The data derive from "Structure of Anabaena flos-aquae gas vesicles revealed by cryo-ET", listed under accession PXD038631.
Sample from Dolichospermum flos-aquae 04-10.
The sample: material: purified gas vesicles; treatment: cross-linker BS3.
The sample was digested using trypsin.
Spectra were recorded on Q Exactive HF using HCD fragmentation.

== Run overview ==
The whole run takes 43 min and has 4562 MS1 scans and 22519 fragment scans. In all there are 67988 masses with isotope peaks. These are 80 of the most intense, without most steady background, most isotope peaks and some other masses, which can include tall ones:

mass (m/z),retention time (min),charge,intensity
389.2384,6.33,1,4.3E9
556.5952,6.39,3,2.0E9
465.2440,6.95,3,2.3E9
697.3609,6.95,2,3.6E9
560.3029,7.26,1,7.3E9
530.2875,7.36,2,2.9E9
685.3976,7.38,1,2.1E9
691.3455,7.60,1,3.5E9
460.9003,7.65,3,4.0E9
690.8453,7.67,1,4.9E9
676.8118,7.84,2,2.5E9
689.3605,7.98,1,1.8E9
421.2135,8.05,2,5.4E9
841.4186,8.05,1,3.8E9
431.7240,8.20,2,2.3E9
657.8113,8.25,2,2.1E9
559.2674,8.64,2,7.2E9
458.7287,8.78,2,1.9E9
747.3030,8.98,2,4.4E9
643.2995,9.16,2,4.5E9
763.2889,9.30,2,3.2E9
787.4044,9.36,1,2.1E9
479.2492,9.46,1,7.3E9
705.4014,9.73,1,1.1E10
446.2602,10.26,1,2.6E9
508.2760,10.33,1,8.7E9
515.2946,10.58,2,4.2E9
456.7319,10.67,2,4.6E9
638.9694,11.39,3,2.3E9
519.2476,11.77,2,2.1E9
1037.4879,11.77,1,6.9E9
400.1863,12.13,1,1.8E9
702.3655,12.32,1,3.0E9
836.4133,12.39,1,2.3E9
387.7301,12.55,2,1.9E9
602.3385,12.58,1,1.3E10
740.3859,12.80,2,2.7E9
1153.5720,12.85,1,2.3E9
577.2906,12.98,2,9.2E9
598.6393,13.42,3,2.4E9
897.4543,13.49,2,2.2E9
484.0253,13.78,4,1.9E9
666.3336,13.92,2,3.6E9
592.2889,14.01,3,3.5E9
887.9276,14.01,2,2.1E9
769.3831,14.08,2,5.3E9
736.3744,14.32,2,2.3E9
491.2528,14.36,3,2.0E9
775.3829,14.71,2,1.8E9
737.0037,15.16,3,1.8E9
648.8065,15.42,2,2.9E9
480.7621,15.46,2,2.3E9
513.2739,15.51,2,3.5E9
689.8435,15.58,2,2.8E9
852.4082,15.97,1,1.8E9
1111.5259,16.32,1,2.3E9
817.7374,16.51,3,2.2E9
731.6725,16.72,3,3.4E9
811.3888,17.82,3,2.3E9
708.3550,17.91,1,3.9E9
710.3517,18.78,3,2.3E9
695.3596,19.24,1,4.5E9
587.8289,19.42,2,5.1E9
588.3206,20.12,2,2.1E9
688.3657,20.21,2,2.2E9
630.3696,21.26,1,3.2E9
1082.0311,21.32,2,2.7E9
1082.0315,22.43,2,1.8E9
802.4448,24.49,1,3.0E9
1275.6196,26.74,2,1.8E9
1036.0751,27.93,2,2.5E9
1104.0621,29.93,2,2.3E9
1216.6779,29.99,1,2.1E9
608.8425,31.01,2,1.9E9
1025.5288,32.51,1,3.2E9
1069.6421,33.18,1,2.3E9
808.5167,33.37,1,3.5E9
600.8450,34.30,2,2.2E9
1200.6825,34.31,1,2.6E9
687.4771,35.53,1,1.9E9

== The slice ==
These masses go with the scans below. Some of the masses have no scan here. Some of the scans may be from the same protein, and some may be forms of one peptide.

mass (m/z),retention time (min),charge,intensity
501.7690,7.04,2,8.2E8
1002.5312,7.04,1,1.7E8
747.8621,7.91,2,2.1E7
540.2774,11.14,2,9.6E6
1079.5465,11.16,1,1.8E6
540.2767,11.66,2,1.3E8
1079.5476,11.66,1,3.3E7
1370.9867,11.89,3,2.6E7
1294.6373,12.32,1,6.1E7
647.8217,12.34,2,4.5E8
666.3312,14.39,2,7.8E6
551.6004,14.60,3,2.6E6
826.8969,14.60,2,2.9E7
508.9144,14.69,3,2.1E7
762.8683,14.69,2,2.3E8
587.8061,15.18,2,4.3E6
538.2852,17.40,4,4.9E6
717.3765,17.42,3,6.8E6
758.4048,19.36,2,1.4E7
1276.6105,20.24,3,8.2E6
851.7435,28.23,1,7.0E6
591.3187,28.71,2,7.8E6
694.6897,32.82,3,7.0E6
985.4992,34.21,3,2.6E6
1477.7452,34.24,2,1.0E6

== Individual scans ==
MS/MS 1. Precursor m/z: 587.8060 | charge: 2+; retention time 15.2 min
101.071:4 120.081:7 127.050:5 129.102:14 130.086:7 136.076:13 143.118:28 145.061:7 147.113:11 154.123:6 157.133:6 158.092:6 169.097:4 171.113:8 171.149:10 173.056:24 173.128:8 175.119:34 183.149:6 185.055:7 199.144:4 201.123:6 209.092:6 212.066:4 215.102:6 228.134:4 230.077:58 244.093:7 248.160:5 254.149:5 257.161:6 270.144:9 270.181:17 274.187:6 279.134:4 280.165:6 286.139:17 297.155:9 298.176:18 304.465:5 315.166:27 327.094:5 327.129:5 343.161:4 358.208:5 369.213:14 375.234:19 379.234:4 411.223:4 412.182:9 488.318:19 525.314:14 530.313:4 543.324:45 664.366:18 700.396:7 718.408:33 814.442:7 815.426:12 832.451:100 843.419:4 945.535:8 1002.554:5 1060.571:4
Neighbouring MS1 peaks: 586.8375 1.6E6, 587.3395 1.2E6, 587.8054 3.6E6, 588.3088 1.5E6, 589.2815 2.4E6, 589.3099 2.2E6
Candidates, best first:
1) N(deam)GGINETITVR - 0.98
Source protein: 50S ribosomal protein L19 (FJR39_16010, A0ACC7S8T8)
Annotated peaks:
- y1, 175.119
- y2, 274.187
- y3, 375.234
- y4, 488.318
- y6, 718.408
- y7, 832.451
- y8, 945.535
- y9, 1002.554
- b2, 173.056
- b3, 230.077
- b4, 343.161
- y1-NH3, 158.092
- y2-NH3, 257.161
- y3-NH3, 358.208
- y6-H2O, 700.396
- y7-H2O, 814.442
- y7-NH3, 815.426
- b3-H2O, 212.066
- a2, 145.061
- a4, 315.166
- int GI-CO, 143.118
- int GI, 171.113
- int TV-CO, 173.128
- int TV, 201.123
- int IN, 228.134
- int NE, 244.093

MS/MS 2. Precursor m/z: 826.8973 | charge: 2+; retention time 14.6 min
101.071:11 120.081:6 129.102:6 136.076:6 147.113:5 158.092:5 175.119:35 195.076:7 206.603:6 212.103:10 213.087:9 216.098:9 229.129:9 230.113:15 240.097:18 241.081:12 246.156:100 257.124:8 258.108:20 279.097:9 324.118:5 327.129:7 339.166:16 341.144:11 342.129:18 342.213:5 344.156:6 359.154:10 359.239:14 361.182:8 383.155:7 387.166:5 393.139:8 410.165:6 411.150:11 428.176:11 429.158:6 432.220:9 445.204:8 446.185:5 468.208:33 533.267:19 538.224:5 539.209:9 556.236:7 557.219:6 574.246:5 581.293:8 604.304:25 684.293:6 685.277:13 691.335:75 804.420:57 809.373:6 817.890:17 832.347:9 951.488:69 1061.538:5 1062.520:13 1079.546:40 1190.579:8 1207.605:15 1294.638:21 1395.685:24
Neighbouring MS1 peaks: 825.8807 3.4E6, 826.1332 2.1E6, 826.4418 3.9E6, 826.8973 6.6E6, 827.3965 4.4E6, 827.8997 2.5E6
Candidates, best first:
1) QETSQQFLSATADAR - 0.99
Source protein: Gas vesicle protein GvpC (gvpC, A0ACC7S114)
Annotated peaks:
- y1, 175.119
- y2, 246.156
- y3, 361.182
- y4, 432.220
- y5, 533.267
- y6, 604.304
- y7, 691.335
- y8, 804.420
- y9, 951.488
- y10, 1079.546
- y11, 1207.605
- y12, 1294.638
- y13, 1395.685
- b2, 258.108
- b3, 359.154
- b4, 446.185
- b5, 574.246
- y1-NH3, 158.092
- y2-NH3, 229.129
- y3-NH3, 344.156
- y10-H2O, 1061.538
- y10-NH3, 1062.520
- y11-NH3, 1190.579
- b2-H2O, 240.097
- b2-NH3, 241.081
- b3-H2O, 341.144
- b3-NH3, 342.129
- b4-H2O, 428.176
- b4-NH3, 429.158
- b5-H2O, 556.236
- b5-NH3, 557.219
- b6-H2O, 684.293
- b6-NH3, 685.277
- b7-NH3, 832.347
- a1, 101.071
- a2, 230.113
- precursor-H2O^2, 817.890
- int SQ, 216.098
- int QQ, 257.124
- int TSQQ, 445.204
- imm(F), 120.081

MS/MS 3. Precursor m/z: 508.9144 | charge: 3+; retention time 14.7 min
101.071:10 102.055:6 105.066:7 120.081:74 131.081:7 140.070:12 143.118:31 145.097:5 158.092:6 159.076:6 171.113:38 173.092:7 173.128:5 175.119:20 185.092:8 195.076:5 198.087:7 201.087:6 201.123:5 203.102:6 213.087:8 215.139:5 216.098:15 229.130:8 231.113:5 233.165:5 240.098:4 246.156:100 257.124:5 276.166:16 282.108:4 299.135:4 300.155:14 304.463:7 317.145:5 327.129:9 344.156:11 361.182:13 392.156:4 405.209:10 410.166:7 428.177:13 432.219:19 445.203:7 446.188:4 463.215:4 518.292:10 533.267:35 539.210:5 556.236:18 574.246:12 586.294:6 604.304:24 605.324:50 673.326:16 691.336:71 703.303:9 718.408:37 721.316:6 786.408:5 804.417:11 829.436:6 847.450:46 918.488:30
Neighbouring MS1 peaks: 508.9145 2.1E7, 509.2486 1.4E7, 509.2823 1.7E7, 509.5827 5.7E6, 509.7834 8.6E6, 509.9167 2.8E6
Relative to scan 2, the neutral mass is about 128.06 Da lighter. Shared peaks include scan 2's y1, y2, y3, y4, y5, y6, y7 and y8. Shifted by that mass: scan 2's b5 to 446.188 (b4 here).
Candidates, best first:
1) ETSQQFLSATADAR - 0.99
Source protein: Gas vesicle protein GvpC (gvpC, A0ACC7S114)
Annotated peaks:
- y1, 175.119
- y2, 246.156
- y3, 361.182
- y4, 432.219
- y5, 533.267
- y6, 604.304
- y7, 691.336
- y8, 804.417
- b4, 446.188
- b5, 574.246
- b6, 721.316
- y1-NH3, 158.092
- y2-NH3, 229.130
- y3-NH3, 344.156
- y6-H2O, 586.294
- y7-H2O, 673.326
- y8-H2O, 786.408
- b2-H2O, 213.087
- b4-H2O, 428.177
- b5-H2O, 556.236
- b6-H2O, 703.303
- a1, 102.055
- a2, 203.102
- int SA-CO, 131.081
- int AT-CO, 145.097
- int SA, 159.076
- int AT, 173.092
- int LS-CO, 173.128
- int SQ-H2O, 198.087
- int LS, 201.123
- int SQ, 216.098
- int QQ, 257.124
- int TSQ-H2O, 299.135
- int TSQ, 317.145
- int TSQQ, 445.203
- imm(Q), 101.071
- imm(F), 120.081

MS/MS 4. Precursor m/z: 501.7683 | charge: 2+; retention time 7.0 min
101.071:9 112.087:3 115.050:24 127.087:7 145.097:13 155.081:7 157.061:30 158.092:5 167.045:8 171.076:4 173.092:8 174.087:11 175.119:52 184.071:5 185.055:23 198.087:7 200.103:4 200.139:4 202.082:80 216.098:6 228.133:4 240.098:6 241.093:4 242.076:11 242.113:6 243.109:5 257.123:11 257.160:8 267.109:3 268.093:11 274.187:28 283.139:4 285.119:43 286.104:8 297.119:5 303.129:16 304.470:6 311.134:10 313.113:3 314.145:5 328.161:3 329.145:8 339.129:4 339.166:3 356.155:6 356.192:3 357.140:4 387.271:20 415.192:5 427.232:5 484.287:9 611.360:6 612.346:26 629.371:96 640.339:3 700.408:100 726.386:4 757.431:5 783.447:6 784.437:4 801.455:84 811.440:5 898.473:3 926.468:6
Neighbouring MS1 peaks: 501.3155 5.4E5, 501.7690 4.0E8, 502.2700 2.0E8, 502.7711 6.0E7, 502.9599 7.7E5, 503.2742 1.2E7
Candidates, best first:
1) SNTAQNIVR - 0.99
Source protein: Gas vesicle protein (FJR39_01450, A0ACC7S181)
Annotated peaks:
- y1, 175.119
- y2, 274.187
- y3, 387.271
- y5, 629.371
- y6, 700.408
- y7, 801.455
- b2, 202.082
- b3, 303.129
- y1-NH3, 158.092
- y2-NH3, 257.160
- y4-NH3, 484.287
- y5-NH3, 612.346
- y7-H2O, 783.447
- y7-NH3, 784.437
- y8-NH3, 898.473
- b2-H2O, 184.071
- b2-NH3, 185.055
- b3-H2O, 285.119
- b3-NH3, 286.104
- b4-H2O, 356.155
- b4-NH3, 357.140
- a2, 174.087
- int TA-CO, 145.097
- int TA-H2O, 155.081
- int TA, 173.092
- int NT-H2O, 198.087
- int AQ, 200.103
- int NI-CO, 200.139
- int NT, 216.098
- int NI, 228.133
- int QN, 243.109
- int AQN, 314.145
- int QNI, 356.192
- int NTAQ, 415.192
- int AQNI, 427.232
- imm(Q), 101.071
- imm(R-NH3), 112.087

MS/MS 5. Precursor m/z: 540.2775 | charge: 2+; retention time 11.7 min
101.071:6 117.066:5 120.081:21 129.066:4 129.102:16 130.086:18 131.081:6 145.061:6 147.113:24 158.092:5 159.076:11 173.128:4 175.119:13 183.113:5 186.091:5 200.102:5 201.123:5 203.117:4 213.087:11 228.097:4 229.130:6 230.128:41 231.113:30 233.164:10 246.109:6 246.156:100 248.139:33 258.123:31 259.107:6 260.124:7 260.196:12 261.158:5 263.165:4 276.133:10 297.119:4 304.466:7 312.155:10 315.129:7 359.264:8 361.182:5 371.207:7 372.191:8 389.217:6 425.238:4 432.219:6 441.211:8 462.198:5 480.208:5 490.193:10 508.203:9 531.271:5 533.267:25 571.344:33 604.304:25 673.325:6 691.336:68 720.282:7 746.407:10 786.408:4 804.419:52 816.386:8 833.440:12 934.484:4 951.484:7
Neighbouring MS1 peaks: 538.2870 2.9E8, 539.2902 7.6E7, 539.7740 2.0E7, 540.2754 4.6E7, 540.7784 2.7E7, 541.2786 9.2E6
Relative to scan 3, this peptide measures about 445.18 Da lighter. Recurring here: that scan's y1, y2, y3, y4, y5, y6, y7 and y8. Moved by the same mass: that scan's b6 to 276.133 (b2 here).
Candidates, best first:
1) QFLSATADAR - 0.99
Source protein: Gas vesicle protein GvpC (gvpC, A0ACC7S114)
Annotated peaks:
- y1, 175.119
- y2, 246.156
- y3, 361.182
- y4, 432.219
- y5, 533.267
- y6, 604.304
- y7, 691.336
- y8, 804.419
- y9, 951.484
- b2, 276.133
- b3, 389.217
- y1-NH3, 158.092
- y2-NH3, 229.130
- y7-H2O, 673.325
- y8-H2O, 786.408
- b2-H2O, 258.123
- b2-NH3, 259.107
- b3-H2O, 371.207
- b3-NH3, 372.191
- b8-H2O, 816.386
- a1, 101.071
- a2, 248.139
- precursor-H2O^2, 531.271
- int SA-CO, 131.081
- int SA, 159.076
- int LS-CO, 173.128
- int LS-H2O, 183.113
- int LS, 201.123
- int FL-CO, 233.164
- int SAT, 260.124
- int FL, 261.158
- imm(F), 120.081

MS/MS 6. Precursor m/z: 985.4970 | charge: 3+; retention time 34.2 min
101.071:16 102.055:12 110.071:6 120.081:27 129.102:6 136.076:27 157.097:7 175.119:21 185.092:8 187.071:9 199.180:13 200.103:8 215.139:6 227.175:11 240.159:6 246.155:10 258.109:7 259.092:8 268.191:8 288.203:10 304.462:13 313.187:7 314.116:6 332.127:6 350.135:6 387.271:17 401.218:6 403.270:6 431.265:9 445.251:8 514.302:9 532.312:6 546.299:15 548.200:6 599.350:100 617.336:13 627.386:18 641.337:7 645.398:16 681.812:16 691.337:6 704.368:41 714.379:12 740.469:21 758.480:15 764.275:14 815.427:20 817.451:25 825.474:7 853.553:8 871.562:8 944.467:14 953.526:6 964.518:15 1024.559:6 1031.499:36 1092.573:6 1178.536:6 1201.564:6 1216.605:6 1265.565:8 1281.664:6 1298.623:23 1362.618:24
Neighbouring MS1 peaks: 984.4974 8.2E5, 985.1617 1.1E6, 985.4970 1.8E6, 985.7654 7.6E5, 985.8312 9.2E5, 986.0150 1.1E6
Candidates, best first:
1) LLGFLTLLIEEYGEPSM(ox)SETDPDVIR picked at isotope +1 - 0.95
Source protein: Crp/Fnr family transcriptional regulator (FJR39_20520, A0ACC7SAJ8)
Annotated peaks:
- y1, 175.119
- y2, 288.203
- y3, 387.271
- y5, 599.350
- y6, 714.379
- y7, 815.427
- y8, 944.467
- y9, 1031.499
- y10, 1178.536
- y11, 1265.565
- y12, 1362.618
- y12^2, 681.812
- b2, 227.175
- b4, 431.265
- b6, 645.398
- b7, 758.480
- b8, 871.562
- y11-CH4SO, 1201.564
- y12-CH4SO, 1298.623
- b6-H2O, 627.386
- b7-H2O, 740.469
- b8-H2O, 853.553
- a2, 199.180
- a4, 403.270
- int PS-CO, 157.097
- int PS, 185.092
- int GE, 187.071
- int LT, 215.139
- int EE, 259.092
- int PSM(ox)-H2O, 314.116
- int PSM(ox), 332.127
- int EYG, 350.135
- int PSM(ox)SE, 548.200
- imm(E), 102.055
- imm(F), 120.081
- imm(Y), 136.076

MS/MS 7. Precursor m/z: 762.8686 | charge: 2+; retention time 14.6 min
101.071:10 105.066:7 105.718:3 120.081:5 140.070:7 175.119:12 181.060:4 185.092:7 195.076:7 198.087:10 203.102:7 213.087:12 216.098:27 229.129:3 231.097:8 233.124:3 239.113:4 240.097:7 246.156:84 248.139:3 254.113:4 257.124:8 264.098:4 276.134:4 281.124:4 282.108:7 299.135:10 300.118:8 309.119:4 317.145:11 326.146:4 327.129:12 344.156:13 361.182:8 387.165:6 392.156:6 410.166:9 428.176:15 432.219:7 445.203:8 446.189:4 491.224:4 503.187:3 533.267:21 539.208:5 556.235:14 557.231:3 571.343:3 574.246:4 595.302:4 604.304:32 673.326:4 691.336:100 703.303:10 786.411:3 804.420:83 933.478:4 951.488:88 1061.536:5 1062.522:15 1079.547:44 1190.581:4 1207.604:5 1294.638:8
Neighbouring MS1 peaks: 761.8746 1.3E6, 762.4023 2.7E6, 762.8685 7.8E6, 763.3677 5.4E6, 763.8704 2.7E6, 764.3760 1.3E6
Same neutral mass as scan 3, at another charge and at about the same time. Recurring here: scan 3's y1, y2, y3, y4, y5, y6, y7 and y8.
Candidates, best first:
1) ETSQQFLSATADAR - 0.99
Source protein: Gas vesicle protein GvpC (gvpC, A0ACC7S114)
Annotated peaks:
- y1, 175.119
- y2, 246.156
- y3, 361.182
- y4, 432.219
- y5, 533.267
- y6, 604.304
- y7, 691.336
- y8, 804.420
- y9, 951.488
- y10, 1079.547
- y11, 1207.604
- y12, 1294.638
- b2, 231.097
- b4, 446.189
- b5, 574.246
- y2-NH3, 229.129
- y3-NH3, 344.156
- y7-H2O, 673.326
- y8-H2O, 786.411
- y9-H2O, 933.478
- y10-H2O, 1061.536
- y10-NH3, 1062.522
- y11-NH3, 1190.581
- y11-H2O^2, 595.302
- b2-H2O, 213.087
- b3-H2O, 300.118
- b4-H2O, 428.176
- b5-H2O, 556.235
- b6-H2O, 703.303
- a2, 203.102
- int SQ-H2O, 198.087
- int SQ, 216.098
- int QF-CO, 248.139
- int QQ, 257.124
- int QF, 276.134
- int TSQ-H2O, 299.135
- int TSQ, 317.145
- int TSQQ, 445.203
- int SQQF, 491.224
- imm(Q), 101.071
- imm(F), 120.081

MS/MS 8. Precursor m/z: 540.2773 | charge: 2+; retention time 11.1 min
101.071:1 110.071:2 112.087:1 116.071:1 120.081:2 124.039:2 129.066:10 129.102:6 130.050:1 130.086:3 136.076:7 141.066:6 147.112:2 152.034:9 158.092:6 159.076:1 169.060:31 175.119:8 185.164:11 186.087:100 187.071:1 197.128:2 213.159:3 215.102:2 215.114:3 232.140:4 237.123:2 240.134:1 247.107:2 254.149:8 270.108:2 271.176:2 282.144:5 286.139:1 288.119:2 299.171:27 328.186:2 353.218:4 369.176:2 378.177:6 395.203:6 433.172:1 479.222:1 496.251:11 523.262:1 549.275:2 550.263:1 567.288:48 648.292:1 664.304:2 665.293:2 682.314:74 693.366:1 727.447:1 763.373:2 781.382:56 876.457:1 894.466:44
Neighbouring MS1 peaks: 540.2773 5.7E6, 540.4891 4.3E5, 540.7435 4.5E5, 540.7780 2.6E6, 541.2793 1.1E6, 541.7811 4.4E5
Candidates, best first:
1) GQLVDATYGR - 0.99
Source protein: DUF370 domain-containing protein (FJR39_01580, A0ACC7S2F0)
Annotated peaks:
- y1, 175.119
- y2, 232.140
- y3, 395.203
- y4, 496.251
- y5, 567.288
- y6, 682.314
- y7, 781.382
- y8, 894.466
- b2, 186.087
- b3, 299.171
- y2-NH3, 215.114
- y3-NH3, 378.177
- y4-NH3, 479.222
- y5-H2O, 549.275
- y5-NH3, 550.263
- y6-H2O, 664.304
- y6-NH3, 665.293
- y7-H2O, 763.373
- y8-H2O, 876.457
- b2-NH3, 169.060
- b3-NH3, 282.144
- a2, 158.092
- a3, 271.176
- int DA-CO, 159.076
- int LV-CO, 185.164
- int DA, 187.071
- int LV, 213.159
- int VD, 215.102
- int DAT-H2O, 270.108
- int VDA, 286.139
- int DAT, 288.119
- int LVD, 328.186
- imm(Q), 101.071
- imm(R-NH3), 112.087
- imm(Y), 136.076

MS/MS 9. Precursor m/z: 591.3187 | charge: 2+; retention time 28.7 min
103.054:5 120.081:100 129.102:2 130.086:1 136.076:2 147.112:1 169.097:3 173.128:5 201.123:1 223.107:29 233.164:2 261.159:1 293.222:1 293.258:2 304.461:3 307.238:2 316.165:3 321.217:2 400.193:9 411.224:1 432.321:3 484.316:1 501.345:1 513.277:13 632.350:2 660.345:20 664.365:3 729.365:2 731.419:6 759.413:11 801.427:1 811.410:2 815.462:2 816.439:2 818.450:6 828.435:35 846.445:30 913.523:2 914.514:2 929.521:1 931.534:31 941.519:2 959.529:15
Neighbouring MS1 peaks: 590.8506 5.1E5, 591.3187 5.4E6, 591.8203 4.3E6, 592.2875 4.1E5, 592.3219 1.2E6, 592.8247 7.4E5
Candidates, best first:
1) RQDLFVSIFG - 0.99
Source protein: Gas vesicle protein GvpC (gvpC, A0ACC7S114)
Annotated peaks:
- y2, 223.107
- b3, 400.193
- b4, 513.277
- b5, 660.345
- b6, 759.413
- b7, 846.445
- b8, 959.529
- b7-H2O, 828.435
- b8-H2O, 941.519
- a5, 632.350
- a6, 731.419
- a7, 818.450
- a8, 931.534
- int SI-CO, 173.128
- int SI, 201.123
- int LF-CO, 233.164
- int LF, 261.159
- imm(F), 120.081

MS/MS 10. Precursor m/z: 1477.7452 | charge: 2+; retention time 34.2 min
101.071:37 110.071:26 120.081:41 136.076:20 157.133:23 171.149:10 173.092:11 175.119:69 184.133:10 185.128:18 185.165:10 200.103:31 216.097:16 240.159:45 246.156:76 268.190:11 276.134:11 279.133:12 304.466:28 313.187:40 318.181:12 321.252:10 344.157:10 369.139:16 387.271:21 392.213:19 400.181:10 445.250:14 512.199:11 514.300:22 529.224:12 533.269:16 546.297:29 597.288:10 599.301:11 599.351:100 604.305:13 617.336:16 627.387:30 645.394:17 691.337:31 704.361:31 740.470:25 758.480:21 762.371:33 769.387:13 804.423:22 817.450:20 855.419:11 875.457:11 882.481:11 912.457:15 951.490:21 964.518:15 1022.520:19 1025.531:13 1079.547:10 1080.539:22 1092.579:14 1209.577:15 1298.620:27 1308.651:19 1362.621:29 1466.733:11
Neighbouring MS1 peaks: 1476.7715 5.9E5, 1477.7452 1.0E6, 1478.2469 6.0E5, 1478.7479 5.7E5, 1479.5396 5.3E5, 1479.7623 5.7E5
Candidates, best first:
1) LLGFLTLLIEEYGEPSM(ox)SETDPDVIR picked at isotope +1 - 0.60
2) something else - 0.40
Source protein: Crp/Fnr family transcriptional regulator (FJR39_20520, A0ACC7SAJ8), if the peptide is right
Annotated peaks:
- y1, 175.119
- y3, 387.271
- y5, 599.351
- y12, 1362.621
- b6, 645.394
- b7, 758.480
- y12-CH4SO, 1298.620
- b6-H2O, 627.387
- b7-H2O, 740.470
- int LGF, 318.181
- imm(F), 120.081
- imm(Y), 136.076

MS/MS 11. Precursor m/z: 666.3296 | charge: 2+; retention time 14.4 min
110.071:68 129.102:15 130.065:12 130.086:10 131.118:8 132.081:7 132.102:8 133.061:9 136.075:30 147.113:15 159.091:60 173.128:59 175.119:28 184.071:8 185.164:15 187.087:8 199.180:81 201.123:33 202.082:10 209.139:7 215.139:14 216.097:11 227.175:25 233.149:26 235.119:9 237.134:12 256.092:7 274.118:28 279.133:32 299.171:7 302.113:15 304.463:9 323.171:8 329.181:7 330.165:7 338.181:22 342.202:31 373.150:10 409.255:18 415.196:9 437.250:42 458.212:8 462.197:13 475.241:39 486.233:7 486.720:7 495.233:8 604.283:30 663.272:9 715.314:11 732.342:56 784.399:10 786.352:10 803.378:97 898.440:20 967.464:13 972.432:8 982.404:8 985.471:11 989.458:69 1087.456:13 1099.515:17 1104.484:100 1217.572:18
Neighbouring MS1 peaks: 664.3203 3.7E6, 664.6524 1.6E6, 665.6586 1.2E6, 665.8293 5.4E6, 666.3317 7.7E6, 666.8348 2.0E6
Candidates, best first:
1) ILDWAQEHYR picked at isotope +1 - 0.99
Source protein: Crp/Fnr family transcriptional regulator (FJR39_20520, A0ACC7SAJ8)
Annotated peaks:
- y1, 175.119
- y2, 338.181
- y3, 475.241
- y4, 604.283
- y5, 732.342
- y6, 803.378
- y7, 989.458
- y7^2, 495.233
- y8, 1104.484
- y9, 1217.572
- b2, 227.175
- b3, 342.202
- y3-NH3, 458.212
- y5-NH3, 715.314
- y6-NH3, 786.352
- y7-NH3, 972.432
- y7-NH3^2, 486.720
- y8-NH3, 1087.456
- a2, 199.180
- int DW-CO, 274.118
- int DW, 302.113
- int DWA, 373.150
- int LDW, 415.196
- int LDWA, 486.233
- imm(H), 110.071
- imm(Y), 136.075
- imm(W), 159.091

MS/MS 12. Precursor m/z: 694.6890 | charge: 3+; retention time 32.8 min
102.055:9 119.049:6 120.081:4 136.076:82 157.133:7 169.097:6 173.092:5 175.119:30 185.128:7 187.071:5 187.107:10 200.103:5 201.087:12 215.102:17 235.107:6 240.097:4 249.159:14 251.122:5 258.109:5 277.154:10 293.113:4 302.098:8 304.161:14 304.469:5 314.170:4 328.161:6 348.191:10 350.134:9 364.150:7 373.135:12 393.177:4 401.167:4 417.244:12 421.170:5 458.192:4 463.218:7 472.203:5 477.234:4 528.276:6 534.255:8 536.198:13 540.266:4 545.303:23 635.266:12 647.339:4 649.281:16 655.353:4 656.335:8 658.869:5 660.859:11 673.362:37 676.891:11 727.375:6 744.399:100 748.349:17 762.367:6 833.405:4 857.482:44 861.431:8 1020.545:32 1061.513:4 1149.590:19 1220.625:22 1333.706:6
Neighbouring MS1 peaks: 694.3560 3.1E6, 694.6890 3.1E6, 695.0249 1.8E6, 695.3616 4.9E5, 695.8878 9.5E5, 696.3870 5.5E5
Candidates, best first:
1) VDADAYLIAEYIAQQLER picked at isotope +1 - 0.99
Source protein: 30S ribosomal protein S3 (rpsC, A0ACC7S1S2)
Annotated peaks:
- y1, 175.119
- y2, 304.161
- y3, 417.244
- y4, 545.303
- y5, 673.362
- y6, 744.399
- y7, 857.482
- y8, 1020.545
- y9, 1149.590
- y10, 1220.625
- y11, 1333.706
- b2, 215.102
- b4, 401.167
- b5, 472.203
- b6, 635.266
- b7, 748.349
- b8, 861.431
- b10, 1061.513
- y4-NH3, 528.276
- y5-H2O, 655.353
- y5-NH3, 656.335
- y6-NH3, 727.375
- a2, 187.107
- int IA-CO, 157.133
- int AE-CO, 173.092
- int IA, 185.128
- int DA, 187.071
- int AQ, 200.103
- int AE, 201.087
- int AY, 235.107
- int YL-CO, 249.159
- int ADA, 258.109
- int YL, 277.154
- int EY, 293.113
- int DAD, 302.098
- int IAE, 314.170
- int AQQ, 328.161
- int AYL, 348.191
- int DAY, 350.134
- int AEY, 364.150
- int DADA, 373.135
- int ADAY, 421.170
- int DAYL, 463.218
- int IAEY, 477.234
- imm(E), 102.055
- imm(Y), 136.076

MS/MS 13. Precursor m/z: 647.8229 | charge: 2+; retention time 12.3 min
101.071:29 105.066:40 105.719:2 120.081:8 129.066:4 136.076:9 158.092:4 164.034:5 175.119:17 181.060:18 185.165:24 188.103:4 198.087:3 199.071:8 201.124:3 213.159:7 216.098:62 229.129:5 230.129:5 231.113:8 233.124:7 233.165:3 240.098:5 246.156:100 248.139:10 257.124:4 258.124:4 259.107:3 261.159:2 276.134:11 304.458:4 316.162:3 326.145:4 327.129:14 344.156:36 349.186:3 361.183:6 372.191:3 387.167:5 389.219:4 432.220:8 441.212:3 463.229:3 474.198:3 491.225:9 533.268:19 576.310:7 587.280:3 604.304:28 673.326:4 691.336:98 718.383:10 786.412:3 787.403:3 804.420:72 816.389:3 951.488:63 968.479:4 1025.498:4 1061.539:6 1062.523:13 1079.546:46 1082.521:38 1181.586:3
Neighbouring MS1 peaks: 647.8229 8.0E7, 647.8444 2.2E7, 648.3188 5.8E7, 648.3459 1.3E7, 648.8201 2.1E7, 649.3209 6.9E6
Compared with scan 5, this peptide measures about 215.09 Da heavier. Recurring here: scan 5's y1, y2, y3, y4, y5, y8 and y9. Shifted by that mass: scan 5's b2 to 491.225 (b4 here), b3 to 604.304 (b5 here).
Candidates, best first:
1) SQQFLSATADAR - 0.99
Source protein: Gas vesicle protein GvpC (gvpC, A0ACC7S114)
Annotated peaks:
- y1, 175.119
- y2, 246.156
- y3, 361.183
- y4, 432.220
- y5, 533.268
- y8, 804.420
- y9, 951.488
- y10, 1079.546
- b2, 216.098
- b3, 344.156
- b4, 491.225
- b5, 604.304
- b6, 691.336
- y1-NH3, 158.092
- y2-NH3, 229.129
- y8-H2O, 786.412
- y10-H2O, 1061.539
- y10-NH3, 1062.523
- b2-H2O, 198.087
- b2-NH3, 199.071
- b3-H2O, 326.145
- b3-NH3, 327.129
- b4-NH3, 474.198
- b5-NH3, 587.280
- b6-H2O, 673.326
- a2, 188.103
- a3, 316.162
- a4, 463.229
- a5, 576.310
- int LS, 201.124
- int FL-CO, 233.165
- int QF-CO, 248.139
- int QQ, 257.124
- int FL, 261.159
- int QF, 276.134
- int QFL, 389.219
- imm(Q), 101.071
- imm(F), 120.081

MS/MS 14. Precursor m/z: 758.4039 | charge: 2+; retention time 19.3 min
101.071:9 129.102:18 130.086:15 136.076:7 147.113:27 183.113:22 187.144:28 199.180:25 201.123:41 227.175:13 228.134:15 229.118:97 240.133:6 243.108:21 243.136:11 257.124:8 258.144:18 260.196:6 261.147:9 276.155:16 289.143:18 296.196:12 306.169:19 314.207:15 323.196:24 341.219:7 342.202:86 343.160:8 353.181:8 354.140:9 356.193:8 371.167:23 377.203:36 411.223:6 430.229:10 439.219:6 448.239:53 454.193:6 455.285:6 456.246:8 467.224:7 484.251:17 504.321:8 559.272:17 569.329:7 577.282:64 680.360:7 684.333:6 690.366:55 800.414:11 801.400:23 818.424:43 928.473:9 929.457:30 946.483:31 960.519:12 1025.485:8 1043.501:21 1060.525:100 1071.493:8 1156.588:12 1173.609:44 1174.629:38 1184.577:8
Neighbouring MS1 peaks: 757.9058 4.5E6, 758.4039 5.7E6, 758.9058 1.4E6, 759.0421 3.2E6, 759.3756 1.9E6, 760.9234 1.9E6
Candidates, best first:
1) LDILNEQIEATEK - 0.90
Source protein: Gas vesicle protein (FJR39_01450, A0ACC7S181)
Annotated peaks:
- y1, 147.113
- y2, 276.155
- y3, 377.203
- y4, 448.239
- y5, 577.282
- y6, 690.366
- y7, 818.424
- b2, 229.118
- b3, 342.202
- b4, 455.285
- b5, 569.329
- y1-H2O, 129.102
- y1-NH3, 130.086
- y2-H2O, 258.144
- y4-H2O, 430.229
- y5-H2O, 559.272
- y7-H2O, 800.414
- y7-NH3, 801.400
- y8-H2O, 929.457
- y9-H2O, 1043.501
- y10-H2O, 1156.588
- b6-H2O, 680.360
- a2, 201.123
- a3, 314.207
- int IL-CO, 199.180
- int IL, 227.175
- int LN, 228.134
- int ILN, 341.219
- int DILN, 456.246
- imm(Q), 101.071

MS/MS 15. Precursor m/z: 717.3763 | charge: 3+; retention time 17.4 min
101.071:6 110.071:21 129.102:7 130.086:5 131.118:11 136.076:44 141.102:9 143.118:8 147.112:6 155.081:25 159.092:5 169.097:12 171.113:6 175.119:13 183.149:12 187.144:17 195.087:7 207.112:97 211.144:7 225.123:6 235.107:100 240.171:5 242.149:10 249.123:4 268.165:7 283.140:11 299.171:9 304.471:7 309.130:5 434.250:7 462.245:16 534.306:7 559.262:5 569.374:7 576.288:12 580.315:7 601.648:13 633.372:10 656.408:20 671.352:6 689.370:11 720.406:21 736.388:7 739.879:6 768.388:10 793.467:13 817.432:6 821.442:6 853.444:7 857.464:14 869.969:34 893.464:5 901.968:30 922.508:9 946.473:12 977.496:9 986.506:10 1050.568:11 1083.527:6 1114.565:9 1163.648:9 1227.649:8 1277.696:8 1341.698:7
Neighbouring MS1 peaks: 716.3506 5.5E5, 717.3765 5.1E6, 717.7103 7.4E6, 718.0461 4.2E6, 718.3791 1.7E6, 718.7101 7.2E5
Candidates, best first:
1) AYIPGIGHNLQEHSVVM(ox)IR - 0.99
Source protein: 30S ribosomal protein S12 (FJR39_02745, A0ACC7S177)
Annotated peaks:
- y1, 175.119
- y4, 534.306
- y5, 633.372
- y6, 720.406
- y7, 857.464
- y8, 986.506
- y9, 1114.565
- y10, 1227.649
- y11, 1341.698
- y11^2, 671.352
- y12^2, 739.879
- y13^2, 768.388
- y15^2, 853.444
- y16^2, 901.968
- y16^3, 601.648
- b2, 235.107
- y5-CH4SO, 569.374
- y6-CH4SO, 656.408
- y7-CH4SO, 793.467
- y8-CH4SO, 922.508
- y9-CH4SO, 1050.568
- y10-CH4SO, 1163.648
- y11-CH4SO, 1277.696
- y13-CH4SO^2, 736.388
- y15-CH4SO^2, 821.442
- y16-CH4SO^2, 869.969
- a2, 207.112
- int GI-CO, 143.118
- int PG, 155.081
- int GI, 171.113
- int IP-CO, 183.149
- int GH, 195.087
- int IP, 211.144
- int LQ, 242.149
- int IPG, 268.165
- int GHN, 309.130
- int PGIGH, 462.245
- int PGIGHN, 576.288
- imm(Q), 101.071
- imm(H), 110.071
- imm(Y), 136.076

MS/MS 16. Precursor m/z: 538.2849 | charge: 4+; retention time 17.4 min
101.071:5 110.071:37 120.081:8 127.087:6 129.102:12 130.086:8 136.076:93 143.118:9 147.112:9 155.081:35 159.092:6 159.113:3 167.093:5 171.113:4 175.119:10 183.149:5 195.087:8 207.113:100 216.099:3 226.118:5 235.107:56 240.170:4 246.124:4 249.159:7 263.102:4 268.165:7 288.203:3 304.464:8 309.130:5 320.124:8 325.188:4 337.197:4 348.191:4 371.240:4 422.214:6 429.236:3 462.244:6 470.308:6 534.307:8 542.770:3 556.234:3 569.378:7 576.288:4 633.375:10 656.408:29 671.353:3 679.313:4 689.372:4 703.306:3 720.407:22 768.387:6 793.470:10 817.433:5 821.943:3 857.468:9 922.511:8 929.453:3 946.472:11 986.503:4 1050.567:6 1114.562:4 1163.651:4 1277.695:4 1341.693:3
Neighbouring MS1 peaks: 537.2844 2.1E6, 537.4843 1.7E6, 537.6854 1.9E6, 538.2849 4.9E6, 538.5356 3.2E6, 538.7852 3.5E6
The same neutral mass as scan 15, in a different charge state and at about the same time. The peaks in common include scan 15's y5, y6, y7, y8, y9, y11, y11^2 and y13^2.
Candidates, best first:
1) AYIPGIGHNLQEHSVVM(ox)IR - 0.99
Source protein: 30S ribosomal protein S12 (FJR39_02745, A0ACC7S177)
Annotated peaks:
- y1, 175.119
- y2, 288.203
- y4, 534.307
- y5, 633.375
- y6, 720.407
- y7, 857.468
- y7^2, 429.236
- y8, 986.503
- y9, 1114.562
- y11, 1341.693
- y11^2, 671.353
- y13^2, 768.387
- b2, 235.107
- b3, 348.191
- b9^2, 462.244
- y3-CH4SO, 371.240
- y4-CH4SO, 470.308
- y5-CH4SO, 569.378
- y6-CH4SO, 656.408
- y7-CH4SO, 793.470
- y8-CH4SO, 922.511
- y9-CH4SO, 1050.567
- y10-CH4SO, 1163.651
- y11-CH4SO, 1277.695
- a2, 207.113
- int PG-CO, 127.087
- int GI-CO, 143.118
- int PG, 155.081
- int GH-CO, 167.093
- int GI, 171.113
- int GH, 195.087
- int IPG, 268.165
- int GHN, 309.130
- int PGIG, 325.188
- int IGHN, 422.214
- int PGIGHN, 576.288
- imm(Q), 101.071
- imm(H), 110.071
- imm(Y), 136.076

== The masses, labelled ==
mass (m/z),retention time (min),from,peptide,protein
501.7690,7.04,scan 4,SNTAQNIVR,Gas vesicle protein (A0ACC7S181)
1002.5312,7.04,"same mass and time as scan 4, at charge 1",SNTAQNIVR,Gas vesicle protein (A0ACC7S181)
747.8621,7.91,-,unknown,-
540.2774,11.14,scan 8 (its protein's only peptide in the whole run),GQLVDATYGR,DUF370 domain-containing protein (A0ACC7S2F0) (rests on one peptide)
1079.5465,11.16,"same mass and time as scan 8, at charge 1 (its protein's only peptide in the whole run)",GQLVDATYGR,DUF370 domain-containing protein (A0ACC7S2F0) (rests on one peptide)
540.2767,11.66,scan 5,QFLSATADAR,gvpC
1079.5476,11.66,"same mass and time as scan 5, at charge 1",QFLSATADAR,gvpC
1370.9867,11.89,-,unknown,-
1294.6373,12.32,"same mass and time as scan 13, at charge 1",SQQFLSATADAR,gvpC
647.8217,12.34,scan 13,SQQFLSATADAR,gvpC
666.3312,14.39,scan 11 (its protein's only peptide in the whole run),ILDWAQEHYR picked at isotope +1,Crp/Fnr family transcriptional regulator (A0ACC7SAJ8) (rests on one peptide)
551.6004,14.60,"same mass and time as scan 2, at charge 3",QETSQQFLSATADAR,gvpC
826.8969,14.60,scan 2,QETSQQFLSATADAR,gvpC
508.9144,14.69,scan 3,ETSQQFLSATADAR,gvpC
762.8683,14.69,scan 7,ETSQQFLSATADAR,gvpC
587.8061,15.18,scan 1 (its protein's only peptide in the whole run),N(deam)GGINETITVR,50S ribosomal protein L19 (A0ACC7S8T8) (rests on one peptide)
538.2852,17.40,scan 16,AYIPGIGHNLQEHSVVM(ox)IR,30S ribosomal protein S12 (A0ACC7S177)
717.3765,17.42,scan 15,AYIPGIGHNLQEHSVVM(ox)IR,30S ribosomal protein S12 (A0ACC7S177)
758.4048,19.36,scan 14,LDILNEQIEATEK,Gas vesicle protein (A0ACC7S181)
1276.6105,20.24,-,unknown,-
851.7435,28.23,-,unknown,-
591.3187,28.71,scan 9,RQDLFVSIFG,gvpC
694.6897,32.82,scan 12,VDADAYLIAEYIAQQLER picked at isotope +1,rpsC
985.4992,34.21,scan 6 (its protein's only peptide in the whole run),LLGFLTLLIEEYGEPSM(ox)SETDPDVIR picked at isotope +1,Crp/Fnr family transcriptional regulator (A0ACC7SAJ8) (rests on one peptide)
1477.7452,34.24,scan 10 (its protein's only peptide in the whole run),LLGFLTLLIEEYGEPSM(ox)SETDPDVIR picked at isotope +1 (uncertain),"Crp/Fnr family transcriptional regulator (A0ACC7SAJ8), if the peptide is right (rests on one peptide)"

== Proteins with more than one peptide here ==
- Scans 2, 3, 5, 7, 9 and 13: 5 peptides of Gas vesicle protein GvpC (gvpC, A0ACC7S114). These scans cover residues 155-169 and 184-193 of its 193 residues.
- Scans 4 and 14: 2 peptides of Gas vesicle protein (FJR39_01450, A0ACC7S181). These scans cover residues 58-70 and 80-88 of its 105 residues.
- Scans 6 and 11: 2 peptides of Crp/Fnr family transcriptional regulator (FJR39_20520, A0ACC7SAJ8). These scans cover residues 33-42 and 171-196 of its 252 residues. Scan 10 may belong here too.